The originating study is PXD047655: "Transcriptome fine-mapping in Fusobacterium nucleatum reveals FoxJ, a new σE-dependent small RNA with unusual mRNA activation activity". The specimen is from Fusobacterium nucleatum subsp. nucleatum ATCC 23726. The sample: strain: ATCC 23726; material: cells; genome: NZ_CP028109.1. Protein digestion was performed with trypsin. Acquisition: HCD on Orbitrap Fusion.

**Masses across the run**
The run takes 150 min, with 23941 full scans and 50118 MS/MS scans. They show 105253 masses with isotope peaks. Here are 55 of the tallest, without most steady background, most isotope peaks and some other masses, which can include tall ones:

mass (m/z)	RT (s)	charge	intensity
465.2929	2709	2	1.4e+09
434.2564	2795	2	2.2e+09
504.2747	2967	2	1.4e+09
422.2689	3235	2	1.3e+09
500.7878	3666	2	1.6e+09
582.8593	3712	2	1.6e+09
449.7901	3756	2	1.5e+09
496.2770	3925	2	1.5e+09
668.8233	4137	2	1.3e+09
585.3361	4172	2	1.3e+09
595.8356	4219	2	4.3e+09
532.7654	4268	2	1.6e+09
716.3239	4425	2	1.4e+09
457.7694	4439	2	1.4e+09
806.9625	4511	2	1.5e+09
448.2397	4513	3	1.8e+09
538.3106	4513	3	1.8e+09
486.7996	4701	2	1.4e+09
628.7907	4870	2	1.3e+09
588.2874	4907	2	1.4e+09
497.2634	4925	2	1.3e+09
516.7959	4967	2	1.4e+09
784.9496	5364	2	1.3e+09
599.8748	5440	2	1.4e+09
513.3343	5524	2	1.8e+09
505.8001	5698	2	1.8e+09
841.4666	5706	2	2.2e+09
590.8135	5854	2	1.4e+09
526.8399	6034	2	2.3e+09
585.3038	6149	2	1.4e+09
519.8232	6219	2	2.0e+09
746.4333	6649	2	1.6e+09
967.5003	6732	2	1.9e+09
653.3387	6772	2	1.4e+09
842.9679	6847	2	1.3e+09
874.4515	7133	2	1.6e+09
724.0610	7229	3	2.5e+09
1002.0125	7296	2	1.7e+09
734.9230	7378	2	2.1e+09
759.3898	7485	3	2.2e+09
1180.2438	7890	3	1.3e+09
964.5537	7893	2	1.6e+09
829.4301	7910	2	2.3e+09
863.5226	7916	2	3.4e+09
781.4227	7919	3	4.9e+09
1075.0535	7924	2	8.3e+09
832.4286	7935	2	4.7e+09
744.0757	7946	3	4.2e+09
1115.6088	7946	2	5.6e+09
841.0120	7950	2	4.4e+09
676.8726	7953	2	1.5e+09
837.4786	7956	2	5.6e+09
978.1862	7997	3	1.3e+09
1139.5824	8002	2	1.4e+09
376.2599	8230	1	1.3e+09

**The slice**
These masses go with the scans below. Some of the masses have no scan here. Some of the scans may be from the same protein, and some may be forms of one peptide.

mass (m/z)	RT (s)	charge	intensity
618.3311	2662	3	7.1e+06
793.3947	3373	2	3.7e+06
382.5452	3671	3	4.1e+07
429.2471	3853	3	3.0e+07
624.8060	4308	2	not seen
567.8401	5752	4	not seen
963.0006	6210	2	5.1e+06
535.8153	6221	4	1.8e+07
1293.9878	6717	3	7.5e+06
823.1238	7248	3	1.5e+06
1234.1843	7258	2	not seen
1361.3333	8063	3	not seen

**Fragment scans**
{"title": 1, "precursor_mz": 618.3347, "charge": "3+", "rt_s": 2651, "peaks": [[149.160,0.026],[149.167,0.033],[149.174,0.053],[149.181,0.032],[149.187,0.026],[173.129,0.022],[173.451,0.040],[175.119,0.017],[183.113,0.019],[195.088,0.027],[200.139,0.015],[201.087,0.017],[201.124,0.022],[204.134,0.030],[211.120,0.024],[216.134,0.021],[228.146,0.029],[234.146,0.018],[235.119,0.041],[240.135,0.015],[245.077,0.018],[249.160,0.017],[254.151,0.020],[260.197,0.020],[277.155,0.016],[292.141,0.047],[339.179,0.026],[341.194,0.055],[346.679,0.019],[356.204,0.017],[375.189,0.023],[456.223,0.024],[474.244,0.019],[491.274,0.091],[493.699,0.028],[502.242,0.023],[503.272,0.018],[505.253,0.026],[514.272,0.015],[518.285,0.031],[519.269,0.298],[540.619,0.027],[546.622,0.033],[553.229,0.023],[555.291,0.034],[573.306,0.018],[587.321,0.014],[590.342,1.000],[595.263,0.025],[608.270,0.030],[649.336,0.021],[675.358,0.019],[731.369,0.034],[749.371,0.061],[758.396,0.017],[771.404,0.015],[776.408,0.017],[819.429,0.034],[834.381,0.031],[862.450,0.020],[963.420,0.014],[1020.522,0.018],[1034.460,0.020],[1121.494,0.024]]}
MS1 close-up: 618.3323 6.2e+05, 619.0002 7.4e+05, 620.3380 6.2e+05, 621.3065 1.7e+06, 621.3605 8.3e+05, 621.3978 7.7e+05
Explained peaks: 204.13 is y2 +GK | 341.19 is y3 +H | 456.22 is y4 +D | 555.29 is y5 +V | 346.68 is y6^2 +H | 749.37 is y7 +G | 375.19 is y7^2 | 862.45 is y8 +I | 1020.52 is y10 +GT | 514.27 is y14^3 | 819.43 is y15^2 +P | 546.62 is y15^3 | 216.13 is b2 +SK
Proposed peptides:
1) SKPH(+57.02)VNIGTIGHVDHGK, 0.35
Source protein: Elongation factor Tu (tuf, Q8R603), if the peptide is right

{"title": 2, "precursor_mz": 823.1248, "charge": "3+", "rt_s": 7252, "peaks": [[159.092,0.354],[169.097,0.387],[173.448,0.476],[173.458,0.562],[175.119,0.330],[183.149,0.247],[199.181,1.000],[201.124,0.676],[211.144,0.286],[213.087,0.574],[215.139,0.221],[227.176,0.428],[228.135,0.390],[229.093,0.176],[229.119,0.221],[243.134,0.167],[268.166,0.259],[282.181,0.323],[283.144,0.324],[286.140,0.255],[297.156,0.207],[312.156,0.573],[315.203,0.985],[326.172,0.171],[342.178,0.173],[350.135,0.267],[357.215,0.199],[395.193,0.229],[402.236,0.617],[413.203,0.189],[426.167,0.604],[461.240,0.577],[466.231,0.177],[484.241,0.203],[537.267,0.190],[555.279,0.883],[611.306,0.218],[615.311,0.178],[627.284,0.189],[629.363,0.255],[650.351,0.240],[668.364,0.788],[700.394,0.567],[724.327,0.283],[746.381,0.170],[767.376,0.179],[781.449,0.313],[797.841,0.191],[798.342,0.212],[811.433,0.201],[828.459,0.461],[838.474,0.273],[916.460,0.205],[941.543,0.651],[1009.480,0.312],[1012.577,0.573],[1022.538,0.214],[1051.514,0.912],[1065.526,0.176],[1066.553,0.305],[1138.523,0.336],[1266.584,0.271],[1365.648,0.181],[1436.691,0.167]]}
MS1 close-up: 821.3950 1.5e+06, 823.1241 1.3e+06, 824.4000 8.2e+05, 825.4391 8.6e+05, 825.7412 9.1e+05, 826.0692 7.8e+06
Explained peaks: 315.20 is y3 +PAK | 402.24 is y4 +S | 629.36 is y6 +NL | 700.39 is y7 +A | 828.46 is y8 +Q | 941.54 is y9 +L | 1012.58 is y10 +A | 227.18 is b2 +IL | 781.45 is b8 | 201.12 is y2-NH3 | 811.43 is y8-NH3 | 199.18 is a2 | 312.16 is int PDV | 326.17 is int LPD | 357.22 is int TAAI | 413.20 is int PDVT | 484.24 is int PDVTA | 555.28 is int PDVTAA
Proposed peptides:
1) ILPDVTAAIINGNYALQANLSPAK, 0.90
Source protein: NLPA lipoprotein (metQ, D5RAR6)

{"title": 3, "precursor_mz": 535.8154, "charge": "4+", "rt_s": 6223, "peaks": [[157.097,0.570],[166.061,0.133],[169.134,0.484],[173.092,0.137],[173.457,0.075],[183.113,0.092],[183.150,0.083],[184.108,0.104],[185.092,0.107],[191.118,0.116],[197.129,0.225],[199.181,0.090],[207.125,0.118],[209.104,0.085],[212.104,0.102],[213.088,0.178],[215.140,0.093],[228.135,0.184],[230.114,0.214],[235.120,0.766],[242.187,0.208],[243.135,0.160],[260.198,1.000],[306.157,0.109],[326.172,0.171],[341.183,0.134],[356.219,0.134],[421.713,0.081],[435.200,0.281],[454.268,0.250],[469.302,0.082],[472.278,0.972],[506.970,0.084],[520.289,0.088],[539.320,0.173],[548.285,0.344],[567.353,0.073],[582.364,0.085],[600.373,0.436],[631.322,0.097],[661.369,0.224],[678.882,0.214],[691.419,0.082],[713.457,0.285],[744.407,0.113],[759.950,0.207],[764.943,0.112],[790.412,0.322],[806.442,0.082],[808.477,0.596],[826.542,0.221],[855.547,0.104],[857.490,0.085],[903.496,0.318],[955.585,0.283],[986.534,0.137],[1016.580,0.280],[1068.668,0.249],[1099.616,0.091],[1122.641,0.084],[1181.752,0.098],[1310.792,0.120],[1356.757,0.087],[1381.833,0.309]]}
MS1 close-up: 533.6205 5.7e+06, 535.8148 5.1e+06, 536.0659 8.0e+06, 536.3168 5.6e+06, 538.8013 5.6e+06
Explained peaks: 260.20 is y2 +LK | 472.28 is y4 +PD | 600.37 is y5 +K | 713.46 is y6 +I | 826.54 is y7 +L | 955.59 is y8 +E | 1068.67 is y9 +L | 1181.75 is y10 +I | 1310.79 is y11 +E | 1381.83 is y12 +A | 691.42 is y12^2 | 759.95 is y13^2 +H | 506.97 is y13^3 | 808.48 is y14^2 +P | 539.32 is y14^3 | 157.10 is b2 +VG | 228.14 is b3 +A | 242.19 is y2-H2O | 454.27 is y4-H2O | 582.36 is y5-H2O | 169.13 is int PV-CO | 173.09 is int AT | 185.09 is int PD-CO | 197.13 is int PV | 207.13 is int PH-CO | 209.10 is int HA | 212.10 is int GAT-H2O | 213.09 is int PD | 215.14 is int EI-CO | 230.11 is int GAT | 235.12 is int PH | 243.14 is int EI | 306.16 is int PHA | 326.17 is int PDL | 341.18 is int KPD | 356.22 is int EIL | 435.20 is int PHAE | 469.30 is int ILEL | 548.29 is int PHAEI | 631.32 is int PVPHAE | 661.37 is int PHAEIL
Proposed peptides:
1) VGATPVPHAEILELIKPDLK, 0.99
Source protein: NLPA lipoprotein (metQ, D5RAR6)

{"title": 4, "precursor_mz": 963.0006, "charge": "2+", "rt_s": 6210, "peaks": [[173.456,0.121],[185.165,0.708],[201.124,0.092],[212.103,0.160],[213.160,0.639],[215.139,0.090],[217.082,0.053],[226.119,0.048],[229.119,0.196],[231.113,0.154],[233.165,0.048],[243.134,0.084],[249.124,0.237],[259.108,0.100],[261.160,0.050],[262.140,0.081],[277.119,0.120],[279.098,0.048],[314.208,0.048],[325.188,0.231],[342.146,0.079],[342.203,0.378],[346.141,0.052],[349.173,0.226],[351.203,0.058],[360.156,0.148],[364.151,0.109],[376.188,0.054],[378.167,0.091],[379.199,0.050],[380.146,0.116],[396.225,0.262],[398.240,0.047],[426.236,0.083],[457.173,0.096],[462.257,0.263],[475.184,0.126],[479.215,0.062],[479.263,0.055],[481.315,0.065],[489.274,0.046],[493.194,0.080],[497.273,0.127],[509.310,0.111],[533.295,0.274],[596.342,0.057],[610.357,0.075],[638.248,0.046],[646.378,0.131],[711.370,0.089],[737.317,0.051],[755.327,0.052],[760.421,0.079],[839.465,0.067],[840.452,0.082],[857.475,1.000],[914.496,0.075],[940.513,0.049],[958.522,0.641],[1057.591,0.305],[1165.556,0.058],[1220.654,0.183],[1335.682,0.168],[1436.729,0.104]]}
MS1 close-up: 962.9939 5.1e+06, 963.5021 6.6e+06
Explained peaks: 262.14 is y2 +DK | 349.17 is y3 +S | 462.26 is y4 +L | 533.30 is y5 +A | 646.38 is y6 +L | 760.42 is y7 +N | 857.48 is y8 +P | 958.52 is y9 +T | 1057.59 is y10 +V | 1220.65 is y11 +Y | 1335.68 is y12 +D | 1436.73 is y13 +T | 213.16 is b2 +IV | 342.20 is b3 +E | 489.27 is b4 +F | 839.47 is y8-H2O | 840.45 is y8-NH3 | 940.51 is y9-H2O | 185.17 is a2 | 314.21 is a3 | 201.12 is int VT | 212.10 is int PN | 217.08 is int TD | 229.12 is int VE | 231.11 is int FT-H2O | 249.12 is int FT | 259.11 is int EF-H2O | 277.12 is int EF | 279.10 is int DY | 325.19 is int PNL | 346.14 is int FTD-H2O | 360.16 is int EFT-H2O | 364.15 is int FTD | 376.19 is int VEF | 378.17 is int EFT | 380.15 is int TDY | 396.23 is int PNLA | 426.24 is int TPNL | 479.22 is int TDYV | 493.19 is int EFTD | 509.31 is int PNLAL | 596.34 is int PNLALS
Proposed peptides:
1) IVEFTDYVTPNLALSDK, 0.99
Source protein: NLPA lipoprotein (metQ, D5RAR6)

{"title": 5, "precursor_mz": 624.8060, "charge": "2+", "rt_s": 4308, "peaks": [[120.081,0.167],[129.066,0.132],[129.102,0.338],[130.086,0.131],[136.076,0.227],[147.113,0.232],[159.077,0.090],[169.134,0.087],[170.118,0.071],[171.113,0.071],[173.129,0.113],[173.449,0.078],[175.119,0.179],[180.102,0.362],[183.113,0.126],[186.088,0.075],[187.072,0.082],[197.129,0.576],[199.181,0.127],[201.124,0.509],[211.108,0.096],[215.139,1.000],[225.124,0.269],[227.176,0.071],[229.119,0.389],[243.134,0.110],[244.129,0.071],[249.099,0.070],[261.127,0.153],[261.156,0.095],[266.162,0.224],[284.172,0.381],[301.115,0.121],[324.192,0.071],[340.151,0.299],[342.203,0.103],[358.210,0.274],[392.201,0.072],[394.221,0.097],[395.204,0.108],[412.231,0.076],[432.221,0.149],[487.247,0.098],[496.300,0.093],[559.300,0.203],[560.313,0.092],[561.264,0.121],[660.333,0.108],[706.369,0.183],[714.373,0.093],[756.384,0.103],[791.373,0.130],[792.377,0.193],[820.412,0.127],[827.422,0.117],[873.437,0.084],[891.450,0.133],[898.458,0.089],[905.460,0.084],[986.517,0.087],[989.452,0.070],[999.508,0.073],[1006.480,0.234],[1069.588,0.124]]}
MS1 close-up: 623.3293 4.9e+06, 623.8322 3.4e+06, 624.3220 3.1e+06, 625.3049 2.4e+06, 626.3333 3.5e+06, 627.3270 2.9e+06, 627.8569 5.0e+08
Explained peaks: 147.11 is y1 +K | 284.17 is y2 +H | 412.23 is y3 +Q | 559.30 is y4 +F | 706.37 is y5 +F | 820.41 is y6 +N | 891.45 is y7 +A | 1006.48 is y8 +D | 243.13 is b2 +EI | 129.10 is y1-H2O | 130.09 is y1-NH3 | 266.16 is y2-H2O | 394.22 is y3-H2O | 395.20 is y3-NH3 | 989.45 is y8-NH3 | 225.12 is b2-H2O | 340.15 is b3-H2O | 215.14 is a2 | 301.12 is int DAN | 120.08 is imm. F
Proposed peptides:
1) EIDANFFQHK, 0.99
Source protein: NLPA lipoprotein (metQ, D5RAR6)

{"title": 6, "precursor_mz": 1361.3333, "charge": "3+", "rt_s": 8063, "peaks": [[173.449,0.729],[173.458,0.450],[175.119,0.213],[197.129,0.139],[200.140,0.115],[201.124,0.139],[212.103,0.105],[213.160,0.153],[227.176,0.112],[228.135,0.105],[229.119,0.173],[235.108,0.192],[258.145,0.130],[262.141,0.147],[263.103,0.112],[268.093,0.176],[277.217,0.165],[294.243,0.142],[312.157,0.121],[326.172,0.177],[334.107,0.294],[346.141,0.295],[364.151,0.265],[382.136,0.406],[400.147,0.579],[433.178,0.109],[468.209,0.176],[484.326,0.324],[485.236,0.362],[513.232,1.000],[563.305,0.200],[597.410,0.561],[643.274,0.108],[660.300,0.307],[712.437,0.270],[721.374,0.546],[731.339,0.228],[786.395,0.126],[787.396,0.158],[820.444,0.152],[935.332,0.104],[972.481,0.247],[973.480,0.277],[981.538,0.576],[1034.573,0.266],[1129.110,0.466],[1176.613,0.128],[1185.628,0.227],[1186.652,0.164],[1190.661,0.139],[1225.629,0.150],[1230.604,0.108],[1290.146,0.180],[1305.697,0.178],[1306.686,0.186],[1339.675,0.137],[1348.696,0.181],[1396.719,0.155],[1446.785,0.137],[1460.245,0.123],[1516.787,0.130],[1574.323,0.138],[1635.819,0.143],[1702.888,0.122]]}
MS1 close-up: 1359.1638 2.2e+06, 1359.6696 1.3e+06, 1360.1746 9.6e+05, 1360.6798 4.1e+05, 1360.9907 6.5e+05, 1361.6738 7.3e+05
Explained peaks: 175.12 is y1 +R | 484.33 is y4 +PVI | 597.41 is y5 +I | 712.44 is y6 +D | 981.54 is y9 +PGD | 1185.63 is y11 +GF | 1348.70 is y12 +Y | 334.11 is b3 +SDM | 433.18 is b4 +V
Proposed peptides:
1) SDMVDDEELLELVEM(+15.99)EVRELLTEYGFPGDDIPVIR, 0.65
2) SDM(+15.99)VDDEELLELVEMEVRELLTEYGFPGDDIPVIR, 0.25
Source protein: a variant or close relative of Elongation factor Tu (tuf, Q8R603)

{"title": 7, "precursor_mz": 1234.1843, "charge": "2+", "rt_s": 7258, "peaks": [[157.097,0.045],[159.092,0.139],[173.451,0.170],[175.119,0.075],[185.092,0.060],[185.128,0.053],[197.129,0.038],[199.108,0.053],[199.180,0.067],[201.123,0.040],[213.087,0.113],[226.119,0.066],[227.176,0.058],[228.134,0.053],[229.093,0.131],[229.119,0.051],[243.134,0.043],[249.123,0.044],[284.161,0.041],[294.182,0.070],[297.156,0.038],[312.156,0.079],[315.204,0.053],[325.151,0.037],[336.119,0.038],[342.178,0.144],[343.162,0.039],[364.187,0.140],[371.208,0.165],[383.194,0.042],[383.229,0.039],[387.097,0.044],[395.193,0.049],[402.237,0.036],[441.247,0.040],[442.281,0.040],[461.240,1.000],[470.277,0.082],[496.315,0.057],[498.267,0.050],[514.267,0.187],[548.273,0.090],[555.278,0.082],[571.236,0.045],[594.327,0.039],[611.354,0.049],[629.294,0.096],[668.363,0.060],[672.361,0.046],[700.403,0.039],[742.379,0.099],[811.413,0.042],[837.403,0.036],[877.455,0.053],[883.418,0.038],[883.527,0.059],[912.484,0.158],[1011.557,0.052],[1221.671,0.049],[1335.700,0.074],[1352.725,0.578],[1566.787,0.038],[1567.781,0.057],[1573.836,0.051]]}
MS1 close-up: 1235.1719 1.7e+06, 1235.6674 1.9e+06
The same neutral mass as scan 2, at another charge and at about the same time. Shared peaks include that scan's b2, y3, y4 and y7.
Explained peaks: 315.20 is y3 +PAK | 402.24 is y4 +S | 700.40 is y7 +ANL | 1573.84 is y15 | 227.18 is b2 +IL | 201.12 is y2-NH3 | 611.35 is y6-H2O | 199.18 is a2
Proposed peptides:
1) ILPDVTAAIINGNYALQANLSPAK, 0.60
Source protein: NLPA lipoprotein (metQ, D5RAR6), if the peptide is right

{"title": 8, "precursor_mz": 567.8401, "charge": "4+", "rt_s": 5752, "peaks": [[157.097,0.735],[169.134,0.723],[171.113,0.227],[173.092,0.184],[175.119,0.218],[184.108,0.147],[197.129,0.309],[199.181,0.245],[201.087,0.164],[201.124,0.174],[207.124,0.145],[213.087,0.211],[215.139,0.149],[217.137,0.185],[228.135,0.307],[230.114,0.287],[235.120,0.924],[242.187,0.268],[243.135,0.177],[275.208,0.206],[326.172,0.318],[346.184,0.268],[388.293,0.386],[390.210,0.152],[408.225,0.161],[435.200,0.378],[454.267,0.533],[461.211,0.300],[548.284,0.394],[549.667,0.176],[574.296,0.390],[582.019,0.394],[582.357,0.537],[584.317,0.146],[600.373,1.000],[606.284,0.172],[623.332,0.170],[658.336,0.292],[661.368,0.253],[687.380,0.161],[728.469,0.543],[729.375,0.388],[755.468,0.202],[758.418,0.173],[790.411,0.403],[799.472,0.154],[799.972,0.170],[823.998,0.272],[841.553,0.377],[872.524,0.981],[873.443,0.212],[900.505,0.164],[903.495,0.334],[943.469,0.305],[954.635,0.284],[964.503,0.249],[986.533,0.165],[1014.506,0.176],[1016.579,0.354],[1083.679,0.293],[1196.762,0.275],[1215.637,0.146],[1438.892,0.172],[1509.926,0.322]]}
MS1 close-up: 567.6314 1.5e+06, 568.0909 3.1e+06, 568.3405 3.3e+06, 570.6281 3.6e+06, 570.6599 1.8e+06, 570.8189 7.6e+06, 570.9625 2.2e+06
Against scan 3, this peptide measures about 128.10 Da heavier. Recurring here: scan 3's b2 and b3. Shifted by that mass: scan 3's y2 to 388.29 (y3 here), y4 to 600.37 (y5 here), y5 to 728.47 (y6 here), y6 to 841.55 (y7 here), y7 to 954.64 (y8 here).
Explained peaks: 275.21 is y2 +KK | 388.29 is y3 +L | 600.37 is y5 +PD | 728.47 is y6 +K | 841.55 is y7 +I | 954.64 is y8 +L | 1083.68 is y9 +E | 1196.76 is y10 +L | 1438.89 is y12 +EI | 1509.93 is y13 +A | 755.47 is y13^2 | 824.00 is y14^2 +H | 549.67 is y14^3 | 872.52 is y15^2 +P | 582.02 is y15^3 | 157.10 is b2 +VG | 228.14 is b3 +A | 582.36 is y5-H2O | 408.23 is b5-H2O | 230.11 is int GAT | 326.17 is int PDL | 435.20 is int PHAE | 454.27 is int IKPD | 548.28 is int PHAEI | 661.37 is int PHAEIL
Proposed peptides:
1) VGATPVPHAEILELIKPDLKK, 0.99
Source protein: NLPA lipoprotein (metQ, D5RAR6)

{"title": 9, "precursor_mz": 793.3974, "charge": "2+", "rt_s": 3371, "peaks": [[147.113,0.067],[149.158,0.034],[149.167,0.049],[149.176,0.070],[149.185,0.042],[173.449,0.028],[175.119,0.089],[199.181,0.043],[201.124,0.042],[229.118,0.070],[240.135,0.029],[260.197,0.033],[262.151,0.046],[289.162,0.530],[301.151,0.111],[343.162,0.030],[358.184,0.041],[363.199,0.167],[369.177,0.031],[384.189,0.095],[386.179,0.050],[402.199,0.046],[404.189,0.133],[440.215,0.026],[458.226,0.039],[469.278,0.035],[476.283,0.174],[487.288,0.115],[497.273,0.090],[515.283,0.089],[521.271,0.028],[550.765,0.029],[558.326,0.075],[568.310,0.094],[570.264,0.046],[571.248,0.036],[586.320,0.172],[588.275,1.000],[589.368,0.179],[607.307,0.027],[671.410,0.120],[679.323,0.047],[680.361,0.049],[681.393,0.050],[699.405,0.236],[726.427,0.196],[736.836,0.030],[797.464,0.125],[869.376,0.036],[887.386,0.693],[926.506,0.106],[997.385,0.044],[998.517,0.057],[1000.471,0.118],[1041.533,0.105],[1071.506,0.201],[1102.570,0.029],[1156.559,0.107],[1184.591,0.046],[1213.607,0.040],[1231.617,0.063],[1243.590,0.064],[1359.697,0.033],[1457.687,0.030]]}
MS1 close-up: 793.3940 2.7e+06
Explained peaks: 175.12 is y1 +R | 289.16 is y3 +GG | 404.19 is y4 +N(+0.98) | 588.28 is y6 +PS | 887.39 is y9 +PSD | 1000.47 is y10 +I | 1071.51 is y11 +A | 1184.59 is y12 +I | 1457.69 is y15 +GDT | 301.15 is b3 +KGD | 402.20 is b4 +T | 515.28 is b5 +I | 586.32 is b6 +A | 699.41 is b7 +I | 998.52 is b10 +PSD | 386.18 is y4-H2O | 570.26 is y6-H2O | 571.25 is y6-NH3 | 869.38 is y9-H2O | 384.19 is b4-H2O | 497.27 is b5-H2O | 568.31 is b6-H2O | 681.39 is b7-H2O | 487.29 is a5 | 558.33 is a6 | 671.41 is a7
Proposed peptides:
1) KGDTIAIPSDPSN(+0.98)GGR, 0.99
Source protein: NLPA lipoprotein (metQ, D5RAR6)

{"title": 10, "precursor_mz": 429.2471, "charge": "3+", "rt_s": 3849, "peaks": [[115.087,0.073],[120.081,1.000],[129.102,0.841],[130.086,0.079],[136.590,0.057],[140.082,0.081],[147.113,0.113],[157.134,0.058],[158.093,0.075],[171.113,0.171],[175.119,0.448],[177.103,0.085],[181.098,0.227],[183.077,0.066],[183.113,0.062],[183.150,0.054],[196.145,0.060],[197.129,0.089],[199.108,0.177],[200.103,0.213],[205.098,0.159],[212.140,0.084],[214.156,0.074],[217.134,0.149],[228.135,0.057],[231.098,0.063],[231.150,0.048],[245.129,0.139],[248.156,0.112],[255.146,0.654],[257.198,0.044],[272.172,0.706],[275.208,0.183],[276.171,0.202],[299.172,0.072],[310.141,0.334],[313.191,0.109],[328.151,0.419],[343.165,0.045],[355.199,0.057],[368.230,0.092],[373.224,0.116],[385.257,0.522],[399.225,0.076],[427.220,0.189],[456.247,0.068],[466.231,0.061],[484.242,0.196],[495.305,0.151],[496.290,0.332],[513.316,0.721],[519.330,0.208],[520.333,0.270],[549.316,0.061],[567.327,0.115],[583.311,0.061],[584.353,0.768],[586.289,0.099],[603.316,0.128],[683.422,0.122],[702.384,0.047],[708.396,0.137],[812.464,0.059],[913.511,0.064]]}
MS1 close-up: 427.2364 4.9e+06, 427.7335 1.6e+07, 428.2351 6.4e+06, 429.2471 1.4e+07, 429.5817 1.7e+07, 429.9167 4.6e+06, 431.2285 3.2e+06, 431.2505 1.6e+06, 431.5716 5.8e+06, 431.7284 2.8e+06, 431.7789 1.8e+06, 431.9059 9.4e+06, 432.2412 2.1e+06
Explained peaks: 175.12 is y1 +R | 272.17 is y2 +P | 136.59 is y2^2 | 385.26 is y3 +L | 513.32 is y4 +Q | 584.35 is y5 +A | 683.42 is y6 +V | 812.46 is y7 +E | 913.51 is y8 +T | 276.17 is b2 +FK | 373.22 is b3 +P | 603.32 is b5 +TE | 702.38 is b6 +V | 158.09 is y1-NH3 | 255.15 is y2-NH3 | 368.23 is y3-NH3 | 495.31 is y4-H2O | 496.29 is y4-NH3 | 567.33 is y5-NH3 | 586.29 is b5-NH3 | 171.11 is int VA | 181.10 is int PT-H2O | 199.11 is int PT | 200.10 is int AQ | 231.10 is int TE | 299.17 is int VAQ | 310.14 is int PTE-H2O | 328.15 is int PTE | 427.22 is int PTEV | 456.25 is int KPTE | 120.08 is imm. F
Proposed peptides:
1) FKPTEVAQLPR, 0.98
Source protein: NLPA lipoprotein (metQ, D5RAR6)

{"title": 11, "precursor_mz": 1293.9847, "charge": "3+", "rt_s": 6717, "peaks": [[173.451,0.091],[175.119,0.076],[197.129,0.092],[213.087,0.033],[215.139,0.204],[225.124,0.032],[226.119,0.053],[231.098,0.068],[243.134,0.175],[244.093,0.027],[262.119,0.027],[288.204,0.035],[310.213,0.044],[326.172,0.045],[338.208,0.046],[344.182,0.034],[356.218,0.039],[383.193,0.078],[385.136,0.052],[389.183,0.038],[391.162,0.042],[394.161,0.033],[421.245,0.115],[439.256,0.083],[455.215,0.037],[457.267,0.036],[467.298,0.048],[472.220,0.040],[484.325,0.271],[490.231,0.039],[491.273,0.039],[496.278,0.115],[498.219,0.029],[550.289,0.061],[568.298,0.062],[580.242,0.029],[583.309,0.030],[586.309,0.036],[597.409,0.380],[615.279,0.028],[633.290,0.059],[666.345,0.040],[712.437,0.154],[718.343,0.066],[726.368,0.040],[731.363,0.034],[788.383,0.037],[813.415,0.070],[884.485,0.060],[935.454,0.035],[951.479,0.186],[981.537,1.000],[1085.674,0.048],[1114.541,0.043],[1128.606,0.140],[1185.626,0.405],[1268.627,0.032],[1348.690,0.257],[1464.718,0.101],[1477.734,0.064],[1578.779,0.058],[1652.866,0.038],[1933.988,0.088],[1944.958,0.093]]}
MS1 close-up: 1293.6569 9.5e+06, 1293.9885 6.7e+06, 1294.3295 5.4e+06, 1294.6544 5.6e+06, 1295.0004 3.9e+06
Explained peaks: 175.12 is y1 +R | 288.20 is y2 +I | 484.33 is y4 +PV | 597.41 is y5 +I | 712.44 is y6 +D | 884.49 is y8 +GD | 981.54 is y9 +P | 491.27 is y9^2 | 1128.61 is y10 +F | 1185.63 is y11 +G | 1348.69 is y12 +Y | 1477.73 is y13 +E | 1578.78 is y14 +T | 1933.99 is y17 +ELL | 467.30 is y4-NH3 | 197.13 is int PV | 213.09 is int TE-H2O | 215.14 is int LT | 225.12 is int EL-H2O | 231.10 is int TE | 243.13 is int EL | 310.21 is int IPV | 326.17 is int DIP | 338.21 is int ELL-H2O | 344.18 is int LTE | 356.22 is int ELL | 385.14 is int PGDD | 394.16 is int TEY | 457.27 is int ELLT | 498.22 is int PGDDI
Proposed peptides:
1) MVDDEELLELVEM(+15.99)EVRELLTEYGFPGDDIPVIR, 0.60
2) M(+15.99)VDDEELLELVEMEVRELLTEYGFPGDDIPVIR, 0.25
Source protein: a variant or close relative of Elongation factor Tu (tuf, Q8R603)

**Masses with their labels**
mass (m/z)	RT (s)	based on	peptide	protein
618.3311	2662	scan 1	SKPH(+57.02)VNIGTIGHVDHGK (only a guess)	tuf, if the peptide is right
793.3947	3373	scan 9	KGDTIAIPSDPSN(+0.98)GGR	metQ
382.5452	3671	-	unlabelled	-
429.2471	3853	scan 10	FKPTEVAQLPR	metQ
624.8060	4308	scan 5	EIDANFFQHK	metQ
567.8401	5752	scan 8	VGATPVPHAEILELIKPDLKK	metQ
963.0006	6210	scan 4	IVEFTDYVTPNLALSDK	metQ
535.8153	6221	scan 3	VGATPVPHAEILELIKPDLK	metQ
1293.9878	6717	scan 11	MVDDEELLELVEM(+15.99)EVRELLTEYGFPGDDIPVIR (site uncertain)	a variant or close relative of tuf
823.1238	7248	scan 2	ILPDVTAAIINGNYALQANLSPAK	metQ
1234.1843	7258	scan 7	ILPDVTAAIINGNYALQANLSPAK (uncertain)	metQ, if the peptide is right
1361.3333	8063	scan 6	SDMVDDEELLELVEM(+15.99)EVRELLTEYGFPGDDIPVIR (site uncertain)	a variant or close relative of tuf

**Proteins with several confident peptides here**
- Scans 2, 3, 4, 5, 8, 9 and 10: 7 peptides of NLPA lipoprotein (metQ, D5RAR6). These scans cover residues 27-47, 54-80, 120-135 and 170-204 of its 261 residues. Scan 7 may belong here too.
- Scans 6 and 11: 2 peptides of Elongation factor Tu (tuf, Q8R603) or of its close relatives. Scan 1 may belong here too.